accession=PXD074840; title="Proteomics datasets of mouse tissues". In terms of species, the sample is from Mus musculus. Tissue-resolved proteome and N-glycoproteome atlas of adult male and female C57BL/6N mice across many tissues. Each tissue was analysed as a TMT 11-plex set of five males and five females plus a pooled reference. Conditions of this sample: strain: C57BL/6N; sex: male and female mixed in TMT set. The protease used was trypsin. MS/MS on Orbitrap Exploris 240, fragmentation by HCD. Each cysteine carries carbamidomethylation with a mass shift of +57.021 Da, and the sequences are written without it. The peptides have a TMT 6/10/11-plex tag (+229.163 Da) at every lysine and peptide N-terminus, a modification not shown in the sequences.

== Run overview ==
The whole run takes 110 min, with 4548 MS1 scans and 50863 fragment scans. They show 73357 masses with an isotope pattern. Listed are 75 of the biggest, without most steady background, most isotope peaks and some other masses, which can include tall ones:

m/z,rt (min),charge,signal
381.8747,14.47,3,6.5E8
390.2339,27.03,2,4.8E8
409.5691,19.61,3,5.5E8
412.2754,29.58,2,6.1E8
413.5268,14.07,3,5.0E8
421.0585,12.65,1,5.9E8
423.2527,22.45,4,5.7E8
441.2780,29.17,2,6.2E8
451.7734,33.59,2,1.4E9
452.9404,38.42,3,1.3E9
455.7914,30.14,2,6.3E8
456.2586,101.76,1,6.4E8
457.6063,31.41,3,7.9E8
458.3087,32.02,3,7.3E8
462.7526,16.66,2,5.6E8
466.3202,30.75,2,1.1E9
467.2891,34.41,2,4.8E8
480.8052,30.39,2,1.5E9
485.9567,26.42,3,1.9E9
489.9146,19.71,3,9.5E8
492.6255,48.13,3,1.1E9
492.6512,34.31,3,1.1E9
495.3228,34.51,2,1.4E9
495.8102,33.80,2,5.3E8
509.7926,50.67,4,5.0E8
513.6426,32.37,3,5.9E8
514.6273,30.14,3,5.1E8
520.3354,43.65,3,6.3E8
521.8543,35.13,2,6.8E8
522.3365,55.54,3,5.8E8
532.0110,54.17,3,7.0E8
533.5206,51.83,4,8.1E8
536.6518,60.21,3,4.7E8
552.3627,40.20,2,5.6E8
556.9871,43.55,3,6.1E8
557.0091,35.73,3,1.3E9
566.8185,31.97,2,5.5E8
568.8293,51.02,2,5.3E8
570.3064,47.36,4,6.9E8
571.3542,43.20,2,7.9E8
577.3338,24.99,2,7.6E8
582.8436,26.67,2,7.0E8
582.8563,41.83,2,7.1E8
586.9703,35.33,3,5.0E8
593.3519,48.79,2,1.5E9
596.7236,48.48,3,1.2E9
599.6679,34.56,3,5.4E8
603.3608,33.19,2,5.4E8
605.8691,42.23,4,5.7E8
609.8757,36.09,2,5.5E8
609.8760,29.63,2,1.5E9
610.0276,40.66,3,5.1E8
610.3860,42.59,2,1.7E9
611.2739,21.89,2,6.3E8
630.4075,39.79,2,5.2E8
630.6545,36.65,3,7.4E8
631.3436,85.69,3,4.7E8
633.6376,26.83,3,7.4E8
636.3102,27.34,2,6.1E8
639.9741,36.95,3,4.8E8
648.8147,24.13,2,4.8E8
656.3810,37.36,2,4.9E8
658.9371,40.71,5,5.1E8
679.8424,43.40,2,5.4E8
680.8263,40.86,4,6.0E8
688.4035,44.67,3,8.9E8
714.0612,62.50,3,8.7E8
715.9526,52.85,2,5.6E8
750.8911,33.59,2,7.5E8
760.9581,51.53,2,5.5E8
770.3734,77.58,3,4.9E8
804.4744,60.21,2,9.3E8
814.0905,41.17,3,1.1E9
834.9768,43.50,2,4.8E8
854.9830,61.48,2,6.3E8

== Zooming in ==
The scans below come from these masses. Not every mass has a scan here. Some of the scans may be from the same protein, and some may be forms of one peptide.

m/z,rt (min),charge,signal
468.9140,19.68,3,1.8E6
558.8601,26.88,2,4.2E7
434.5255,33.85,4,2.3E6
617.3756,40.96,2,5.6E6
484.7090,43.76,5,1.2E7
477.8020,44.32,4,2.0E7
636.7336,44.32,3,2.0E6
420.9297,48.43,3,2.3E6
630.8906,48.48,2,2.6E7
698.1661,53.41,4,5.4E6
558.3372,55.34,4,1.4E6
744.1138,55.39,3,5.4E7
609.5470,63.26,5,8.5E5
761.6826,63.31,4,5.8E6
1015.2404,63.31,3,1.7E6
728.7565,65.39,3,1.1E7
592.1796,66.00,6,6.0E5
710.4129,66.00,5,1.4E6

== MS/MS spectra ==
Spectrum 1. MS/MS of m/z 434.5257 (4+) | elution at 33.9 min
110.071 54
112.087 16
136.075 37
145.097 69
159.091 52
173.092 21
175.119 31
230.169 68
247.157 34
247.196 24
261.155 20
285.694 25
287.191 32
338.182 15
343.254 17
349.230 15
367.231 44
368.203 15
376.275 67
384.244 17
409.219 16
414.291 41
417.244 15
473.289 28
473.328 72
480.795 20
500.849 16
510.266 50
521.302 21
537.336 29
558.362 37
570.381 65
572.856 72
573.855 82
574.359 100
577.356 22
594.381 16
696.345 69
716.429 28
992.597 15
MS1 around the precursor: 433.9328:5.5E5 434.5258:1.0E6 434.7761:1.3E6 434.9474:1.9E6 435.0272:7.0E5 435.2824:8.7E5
Suggested sequence: GPHVDLKGPK
P(correct): 0.99
Assigned peaks:
110.071 imm. H
230.169 whole tag
261.155 b3(2+)
287.191 b1
368.203 b5(2+)
376.275 y1
384.244 b2
473.328 y2
500.849 y5(2+)
521.302 b3
558.362 y6(2+)

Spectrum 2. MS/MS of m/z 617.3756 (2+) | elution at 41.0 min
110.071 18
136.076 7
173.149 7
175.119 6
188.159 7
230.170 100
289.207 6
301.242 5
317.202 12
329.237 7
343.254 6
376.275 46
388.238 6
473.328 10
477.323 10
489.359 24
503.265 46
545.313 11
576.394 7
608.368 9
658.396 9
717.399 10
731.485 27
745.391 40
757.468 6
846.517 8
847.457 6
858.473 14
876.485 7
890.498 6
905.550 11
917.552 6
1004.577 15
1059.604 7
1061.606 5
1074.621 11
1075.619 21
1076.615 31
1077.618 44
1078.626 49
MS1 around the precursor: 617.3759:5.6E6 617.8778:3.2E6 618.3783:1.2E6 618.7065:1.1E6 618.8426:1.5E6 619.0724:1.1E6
Suggested sequence: SADLELK
P(correct): 0.95
Assigned peaks:
230.170 whole tag
289.207 a1
317.202 b1
376.275 y1
388.238 b2
489.359 y2
503.265 b3
608.368 precursor-H2O(2+)
717.399 a5
731.485 y4
745.391 b5
846.517 y5
858.473 b6
917.552 y6

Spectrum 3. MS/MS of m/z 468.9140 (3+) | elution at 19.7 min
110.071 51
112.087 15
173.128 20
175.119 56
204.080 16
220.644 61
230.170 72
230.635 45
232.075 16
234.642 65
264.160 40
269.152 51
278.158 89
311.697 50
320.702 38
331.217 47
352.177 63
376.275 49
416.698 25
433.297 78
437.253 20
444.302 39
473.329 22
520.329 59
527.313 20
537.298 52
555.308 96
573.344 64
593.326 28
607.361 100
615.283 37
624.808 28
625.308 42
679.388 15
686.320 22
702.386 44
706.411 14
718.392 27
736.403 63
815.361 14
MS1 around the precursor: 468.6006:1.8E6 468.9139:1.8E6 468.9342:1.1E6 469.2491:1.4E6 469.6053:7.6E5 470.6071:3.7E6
Suggested sequence: TLEEAGDRER
P(correct): 0.99
Assigned peaks:
112.087 imm. R-NH3
175.119 y1
230.170 whole tag
230.635 y3(2+)
331.217 b1
352.177 y6(2+)
416.698 y7(2+)
444.302 b2
573.344 b3
615.283 y5-NH3
686.320 y6-NH3
702.386 b4
815.361 y7-NH3

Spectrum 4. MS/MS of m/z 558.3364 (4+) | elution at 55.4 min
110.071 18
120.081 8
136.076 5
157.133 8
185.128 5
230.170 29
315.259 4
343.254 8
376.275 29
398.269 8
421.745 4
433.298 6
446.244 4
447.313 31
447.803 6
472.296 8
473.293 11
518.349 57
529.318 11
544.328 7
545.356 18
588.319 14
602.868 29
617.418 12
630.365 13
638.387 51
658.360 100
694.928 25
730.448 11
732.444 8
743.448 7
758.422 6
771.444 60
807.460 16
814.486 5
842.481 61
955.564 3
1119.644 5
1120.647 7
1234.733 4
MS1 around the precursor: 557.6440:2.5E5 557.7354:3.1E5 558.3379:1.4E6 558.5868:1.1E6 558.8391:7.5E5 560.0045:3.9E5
Suggested sequence: LEGELALADKDVAAK
P(correct): 0.99
Assigned peaks:
157.133 LA-CO internal
185.128 LA internal
230.170 whole tag
315.259 a1
343.254 b1
376.275 y1
447.313 y2
472.296 b2
473.293 DK internal
518.349 y3
529.318 b3
544.328 ADK internal
545.356 y6(2+)
588.319 DKD internal
602.868 y7(2+)
617.418 y4
630.365 a4
638.387 y8(2+)
658.360 b4
694.928 y9(2+)
730.448 y10(2+)
732.444 y5
743.448 a5
771.444 b5
807.460 b11(2+)
814.486 a6
842.481 b6
955.564 b7

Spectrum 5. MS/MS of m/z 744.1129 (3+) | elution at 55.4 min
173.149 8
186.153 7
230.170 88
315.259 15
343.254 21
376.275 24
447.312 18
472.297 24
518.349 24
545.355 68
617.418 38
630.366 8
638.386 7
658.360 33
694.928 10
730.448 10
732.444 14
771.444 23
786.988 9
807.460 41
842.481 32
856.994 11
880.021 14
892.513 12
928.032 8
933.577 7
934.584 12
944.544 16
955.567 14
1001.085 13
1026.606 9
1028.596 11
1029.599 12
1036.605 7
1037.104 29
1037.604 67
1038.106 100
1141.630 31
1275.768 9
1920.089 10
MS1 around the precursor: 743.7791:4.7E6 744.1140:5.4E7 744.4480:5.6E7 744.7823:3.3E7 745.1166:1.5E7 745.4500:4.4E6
The same neutral mass as scan 4, in a different charge state and at about the same time. The peaks in common include that scan's y2, y3, y4, y5, y6(2+), y8(2+), y9(2+) and y10(2+).
Suggested sequence: LEGELALADKDVAAK
P(correct): 0.99
Assigned peaks:
230.170 whole tag
315.259 a1
343.254 b1
376.275 y1
447.312 y2
472.297 b2
518.349 y3
545.355 y6(2+)
617.418 y4
630.366 a4
638.386 y8(2+)
658.360 b4
694.928 y9(2+)
730.448 y10(2+)
732.444 y5
771.444 b5
786.988 y11(2+)
807.460 b11(2+)
842.481 b6
856.994 b12(2+)
880.021 y13(2+)
892.513 b13(2+)
928.032 b14(2+)
944.544 y14(2+)
955.567 b7
1026.606 b8
1141.630 b9
1275.768 y8

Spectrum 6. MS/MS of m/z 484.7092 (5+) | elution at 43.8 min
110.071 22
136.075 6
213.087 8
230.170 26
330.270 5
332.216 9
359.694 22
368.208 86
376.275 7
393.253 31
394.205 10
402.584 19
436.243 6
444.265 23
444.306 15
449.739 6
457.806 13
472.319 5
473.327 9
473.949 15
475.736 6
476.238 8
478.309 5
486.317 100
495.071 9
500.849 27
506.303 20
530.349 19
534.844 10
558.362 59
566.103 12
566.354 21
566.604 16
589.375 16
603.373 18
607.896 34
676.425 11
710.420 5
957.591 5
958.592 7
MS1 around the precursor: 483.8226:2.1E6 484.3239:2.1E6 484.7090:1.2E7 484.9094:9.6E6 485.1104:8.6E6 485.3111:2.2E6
Against scan 1, this peptide measures about 684.44 Da heavier. Recurring here: that scan's y1, y2, y5(2+) and y6(2+). Moved by the same mass, divided by the ion's charge: that scan's b3(2+) to 603.373 (b7(2+) here), b5(2+) to 710.420 (b9(2+) here).
Suggested sequence: VDLKGPHVDLKGPK
P(correct): 0.99
Assigned peaks:
110.071 imm. H
230.170 whole tag
376.275 y1
402.584 b7(3+)
444.265 b2
444.306 y4(2+)
457.806 b4(2+)
473.327 y2
473.949 b9(3+)
486.317 b5(2+)
500.849 y5(2+)
530.349 y3
534.844 b6(2+)
558.362 y6(2+)
603.373 b7(2+)
607.896 y7(2+)
676.425 y8(2+)
710.420 b9(2+)

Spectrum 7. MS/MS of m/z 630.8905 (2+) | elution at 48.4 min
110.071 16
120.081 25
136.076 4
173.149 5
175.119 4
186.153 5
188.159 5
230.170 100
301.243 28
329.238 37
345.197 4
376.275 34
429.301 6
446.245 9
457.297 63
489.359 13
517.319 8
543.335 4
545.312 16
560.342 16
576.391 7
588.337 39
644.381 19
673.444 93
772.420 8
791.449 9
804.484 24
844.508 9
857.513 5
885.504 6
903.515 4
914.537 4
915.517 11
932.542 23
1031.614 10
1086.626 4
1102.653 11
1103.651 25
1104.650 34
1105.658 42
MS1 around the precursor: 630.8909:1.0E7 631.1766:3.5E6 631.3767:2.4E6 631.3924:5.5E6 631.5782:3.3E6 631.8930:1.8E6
Suggested sequence: VQMPSLK
P(correct): 0.99
Assigned peaks:
230.170 whole tag
301.243 a1
329.238 b1
376.275 y1
429.301 a2
457.297 b2
489.359 y2
560.342 a3
576.391 y3
588.337 b3
673.444 y4
772.420 b5
804.484 y5
857.513 a6
885.504 b6
914.537 y6-H2O
915.517 y6-NH3
932.542 y6

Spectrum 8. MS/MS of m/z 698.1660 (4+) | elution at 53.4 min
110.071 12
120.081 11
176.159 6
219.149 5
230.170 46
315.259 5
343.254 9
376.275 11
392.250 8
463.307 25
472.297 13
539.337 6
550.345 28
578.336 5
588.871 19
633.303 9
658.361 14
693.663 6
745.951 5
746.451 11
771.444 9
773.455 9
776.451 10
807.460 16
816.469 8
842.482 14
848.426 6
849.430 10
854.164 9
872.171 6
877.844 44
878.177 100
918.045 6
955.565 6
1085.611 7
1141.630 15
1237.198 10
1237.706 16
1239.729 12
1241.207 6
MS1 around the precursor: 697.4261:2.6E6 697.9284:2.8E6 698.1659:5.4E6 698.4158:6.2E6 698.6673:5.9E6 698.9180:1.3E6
Relative to scan 5, the neutral mass is about 559.32 Da heavier. Recurring here: that scan's b2, b4, b5, b6, b7, b9, b11(2+) and y1. Shifted by that mass, divided by the ion's charge: scan 5's y8(2+) to 918.045 (y11(2+) here).
Suggested sequence: LEGELALADKDVAAKDSK
P(correct): 0.99
Assigned peaks:
230.170 whole tag
315.259 a1
343.254 b1
376.275 y1
463.307 y2
472.297 b2
539.337 y6(2+)
550.345 y9(3+)
578.336 y3
588.871 y7(2+)
658.361 b4
693.663 precursor-H2O(4+)
771.444 b5
773.455 y16(3+)
776.451 b16(3+)
807.460 b11(2+)
816.469 y17(3+)
842.482 b6
918.045 y11(2+)
955.565 b7
1141.630 b9

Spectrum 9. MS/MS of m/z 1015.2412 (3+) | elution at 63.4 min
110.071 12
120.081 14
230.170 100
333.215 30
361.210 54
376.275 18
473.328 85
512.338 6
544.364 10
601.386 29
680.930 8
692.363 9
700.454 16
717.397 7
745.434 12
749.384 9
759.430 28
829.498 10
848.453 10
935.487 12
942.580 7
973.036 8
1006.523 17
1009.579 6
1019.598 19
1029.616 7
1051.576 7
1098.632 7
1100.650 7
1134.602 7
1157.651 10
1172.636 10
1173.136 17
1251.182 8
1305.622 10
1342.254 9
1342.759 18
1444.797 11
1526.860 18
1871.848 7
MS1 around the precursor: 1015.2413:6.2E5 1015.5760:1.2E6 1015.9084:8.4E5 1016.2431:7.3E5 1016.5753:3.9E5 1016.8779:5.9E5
Suggested sequence: MPSFGVSAPGKPSLEASLEVGAPK
P(correct): 0.99
Assigned peaks:
120.081 imm. F
230.170 whole tag
333.215 a1
361.210 b1
376.275 y1
473.328 y2
512.338 PGK internal
544.364 y3
601.386 y4
692.363 b4
700.454 y5
749.384 b5
759.430 b11(2+)
829.498 y6
848.453 b6
935.487 b7
942.580 y7
1006.523 b8
1019.598 y16(2+)
1029.616 y8
1051.576 b17(2+)
1098.632 y18(2+)
1100.650 y9
1172.636 b19(2+)
1173.136 b19(2+) isotope
1342.254 y23(2+)
1342.759 y23(2+) isotope
1526.860 y13

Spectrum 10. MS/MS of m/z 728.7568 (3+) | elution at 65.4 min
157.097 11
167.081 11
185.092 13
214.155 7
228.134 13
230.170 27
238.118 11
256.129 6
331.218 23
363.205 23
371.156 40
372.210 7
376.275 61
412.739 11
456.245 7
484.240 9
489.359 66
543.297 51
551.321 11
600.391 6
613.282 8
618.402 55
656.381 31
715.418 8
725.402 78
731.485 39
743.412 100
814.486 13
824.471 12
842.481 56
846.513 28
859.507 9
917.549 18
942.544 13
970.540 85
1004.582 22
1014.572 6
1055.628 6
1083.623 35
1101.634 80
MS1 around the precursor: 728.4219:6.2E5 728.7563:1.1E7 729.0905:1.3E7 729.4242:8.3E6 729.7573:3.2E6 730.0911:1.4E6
Against scan 2, the neutral mass is about 950.51 Da heavier. Recurring here: scan 2's y1, y2, y4, y5 and y6.
Suggested sequence: TPDLSVQLPSADLELK
P(correct): 0.99
Assigned peaks:
157.097 PS-CO internal
167.081 PS-H2O internal
185.092 PS internal
228.134 VQ internal
230.170 whole tag
238.118 PSA-H2O internal
256.129 PSA internal
331.218 b1
371.156 PSAD internal
376.275 y1
484.240 PSADL internal
489.359 y2
543.297 b3
551.321 y8(2+)
600.391 y3-H2O
613.282 PSADLE internal
618.402 y3
656.381 b4
715.418 a5
725.402 b5-H2O
731.485 y4
743.412 b5
814.486 a6
824.471 b6-H2O
842.481 b6
846.513 y5
917.549 y6
942.544 a7
970.540 b7
1004.582 y7
1055.628 a8
1083.623 b8
1101.634 y8

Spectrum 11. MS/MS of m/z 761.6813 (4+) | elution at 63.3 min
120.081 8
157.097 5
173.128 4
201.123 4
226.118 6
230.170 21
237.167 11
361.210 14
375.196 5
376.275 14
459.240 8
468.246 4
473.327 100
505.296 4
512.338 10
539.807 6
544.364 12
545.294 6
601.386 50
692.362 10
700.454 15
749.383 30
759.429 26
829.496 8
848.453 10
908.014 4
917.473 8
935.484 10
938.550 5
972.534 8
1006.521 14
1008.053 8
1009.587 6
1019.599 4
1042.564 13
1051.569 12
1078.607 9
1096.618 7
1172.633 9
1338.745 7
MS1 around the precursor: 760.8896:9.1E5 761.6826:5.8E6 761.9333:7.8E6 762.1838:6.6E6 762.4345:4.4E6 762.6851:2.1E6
The same neutral mass as scan 9, in a different charge state and at about the same time. The peaks in common include scan 9's b19(2+), y1, y2, y3, y4, y5, y6 and y16(2+).
Suggested sequence: MPSFGVSAPGKPSLEASLEVGAPK
P(correct): 0.99
Assigned peaks:
120.081 imm. F
157.097 GV internal
173.128 SL-CO internal
201.123 SL internal
226.118 APG internal
230.170 whole tag
237.167 y2(2+)
361.210 b1
376.275 y1
473.327 y2
512.338 PGK internal
544.364 y3
545.294 b3
601.386 y4
692.362 b4
700.454 y5
749.383 b5
759.429 b11(2+)
829.496 y6
848.453 b6
908.014 b14(2+)
917.473 b7-H2O
935.484 b7
972.534 b15(2+)
1006.521 b8
1008.053 b16(2+)
1019.599 y16(2+)
1042.564 b17-H2O(2+)
1051.569 b17(2+)
1172.633 b19(2+)

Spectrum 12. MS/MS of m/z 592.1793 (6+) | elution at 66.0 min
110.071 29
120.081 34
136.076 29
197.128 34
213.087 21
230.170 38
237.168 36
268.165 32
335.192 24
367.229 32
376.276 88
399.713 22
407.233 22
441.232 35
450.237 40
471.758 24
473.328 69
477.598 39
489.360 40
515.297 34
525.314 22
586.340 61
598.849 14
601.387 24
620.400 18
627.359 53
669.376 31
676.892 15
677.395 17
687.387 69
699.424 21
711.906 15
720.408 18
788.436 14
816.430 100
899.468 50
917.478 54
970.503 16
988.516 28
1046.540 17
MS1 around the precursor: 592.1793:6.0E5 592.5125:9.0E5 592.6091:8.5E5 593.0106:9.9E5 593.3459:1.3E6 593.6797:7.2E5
Compared with scan 9, this peptide measures about 504.33 Da heavier. Recurring here: scan 9's y1, y2 and y4.
Suggested sequence: FKMPSFGVSAPGKPSLEASLEVGAPK
P(correct): 0.90
Assigned peaks:
120.081 imm. F
230.170 whole tag
237.168 y2(2+)
376.276 y1
473.328 y2
525.314 b5(2+)
598.849 b6(2+)
601.387 y4
627.359 b7(2+)
676.892 b8(2+)
677.395 b8(2+) isotope
720.408 b9(2+)

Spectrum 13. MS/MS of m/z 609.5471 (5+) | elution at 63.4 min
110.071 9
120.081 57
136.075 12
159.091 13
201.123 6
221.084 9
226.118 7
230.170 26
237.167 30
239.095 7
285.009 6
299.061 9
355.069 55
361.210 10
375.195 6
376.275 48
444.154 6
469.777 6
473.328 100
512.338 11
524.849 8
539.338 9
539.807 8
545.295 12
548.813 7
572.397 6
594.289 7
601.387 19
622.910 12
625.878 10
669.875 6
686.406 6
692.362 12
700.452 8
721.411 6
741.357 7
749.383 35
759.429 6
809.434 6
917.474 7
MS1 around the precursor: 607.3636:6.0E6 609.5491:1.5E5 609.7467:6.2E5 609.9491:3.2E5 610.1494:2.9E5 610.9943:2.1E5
The same neutral mass as scan 9, in a different charge state and at about the same time. The peaks in common include scan 9's b1, b4, b5, b11(2+), y1, y2, y4 and y5.
Suggested sequence: MPSFGVSAPGKPSLEASLEVGAPK
P(correct): 0.90
Assigned peaks:
120.081 imm. F
201.123 SL internal
226.118 APG internal
230.170 whole tag
237.167 y2(2+)
361.210 b1
376.275 y1
473.328 y2
512.338 PGK internal
545.295 b3
601.387 y4
692.362 b4
700.452 y5
749.383 b5
759.429 b11(2+)
917.474 b7-H2O

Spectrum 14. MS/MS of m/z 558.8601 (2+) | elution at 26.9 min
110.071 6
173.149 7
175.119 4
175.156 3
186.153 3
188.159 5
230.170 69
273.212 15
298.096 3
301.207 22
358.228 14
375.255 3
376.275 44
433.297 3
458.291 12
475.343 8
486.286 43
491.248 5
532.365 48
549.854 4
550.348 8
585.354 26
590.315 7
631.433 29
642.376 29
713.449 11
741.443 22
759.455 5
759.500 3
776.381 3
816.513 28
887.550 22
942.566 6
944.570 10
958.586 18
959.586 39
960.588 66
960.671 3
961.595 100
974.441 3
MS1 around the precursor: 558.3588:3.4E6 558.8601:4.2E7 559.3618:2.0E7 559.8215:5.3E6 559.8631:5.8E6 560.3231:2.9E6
Suggested sequence: AGQVGVK
P(correct): 0.99
Assigned peaks:
230.170 whole tag
273.212 a1
301.207 b1
358.228 b2
376.275 y1
458.291 a3
475.343 y2
486.286 b3
532.365 y3
549.854 precursor-H2O(2+)
550.348 precursor-NH3(2+)
585.354 b4
631.433 y4
642.376 b5
713.449 a6
741.443 b6
816.513 y6

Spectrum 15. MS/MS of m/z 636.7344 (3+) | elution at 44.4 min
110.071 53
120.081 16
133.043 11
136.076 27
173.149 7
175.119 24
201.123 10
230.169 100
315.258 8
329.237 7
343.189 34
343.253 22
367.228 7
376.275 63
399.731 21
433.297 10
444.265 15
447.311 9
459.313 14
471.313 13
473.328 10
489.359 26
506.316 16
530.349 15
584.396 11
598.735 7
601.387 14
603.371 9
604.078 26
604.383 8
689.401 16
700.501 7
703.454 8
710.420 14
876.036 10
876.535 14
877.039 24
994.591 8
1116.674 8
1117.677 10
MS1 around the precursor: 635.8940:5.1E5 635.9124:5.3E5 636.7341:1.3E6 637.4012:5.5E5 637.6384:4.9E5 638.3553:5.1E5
Compared with scan 6, this peptide measures about 511.33 Da lighter. The peaks in common include that scan's b2, b7(2+), b9(2+) and y1.
Suggested sequence: VDLKGPHVDLK
P(correct): 0.99
Assigned peaks:
110.071 imm. H
230.169 whole tag
329.237 b1
376.275 y1
444.265 b2
489.359 y2
603.371 b7(2+)
604.383 y3
703.454 y4
710.420 b9(2+)
994.591 y7

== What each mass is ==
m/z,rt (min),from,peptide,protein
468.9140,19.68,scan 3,TLEEAGDRER,Ahnak2
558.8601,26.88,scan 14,AGQVGVK,Ahnak2
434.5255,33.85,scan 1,GPHVDLKGPK,Ahnak2
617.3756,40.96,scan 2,SADLELK,Ahnak2
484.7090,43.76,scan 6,VDLKGPHVDLKGPK,Ahnak2
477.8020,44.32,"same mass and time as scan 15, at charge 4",VDLKGPHVDLK,Ahnak2
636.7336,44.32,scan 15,VDLKGPHVDLK,Ahnak2
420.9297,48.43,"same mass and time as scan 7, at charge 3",VQMPSLK,Ahnak2
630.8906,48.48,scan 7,VQMPSLK,Ahnak2
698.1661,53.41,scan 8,LEGELALADKDVAAKDSK,Ahnak2
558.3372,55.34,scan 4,LEGELALADKDVAAK,Ahnak2
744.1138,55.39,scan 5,LEGELALADKDVAAK,Ahnak2
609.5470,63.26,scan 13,MPSFGVSAPGKPSLEASLEVGAPK,Ahnak2
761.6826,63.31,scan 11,MPSFGVSAPGKPSLEASLEVGAPK,Ahnak2
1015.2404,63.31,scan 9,MPSFGVSAPGKPSLEASLEVGAPK,Ahnak2
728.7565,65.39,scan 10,TPDLSVQLPSADLELK,Ahnak2
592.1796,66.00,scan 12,FKMPSFGVSAPGKPSLEASLEVGAPK,Ahnak2
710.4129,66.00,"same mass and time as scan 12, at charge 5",FKMPSFGVSAPGKPSLEASLEVGAPK,Ahnak2

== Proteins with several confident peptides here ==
- Scans 1, 2, 3, 4, 5, 6, 7, 8, 9, 10, 11, 12, 13, 14 and 15: 12 peptides of AHNAK nucleoprotein 2 (Ahnak2, A0A7N9VR94). These scans cover residues 225-234, 499-524, 540-562, 593-599, 603-616 and 649-666 of its 3501 residues.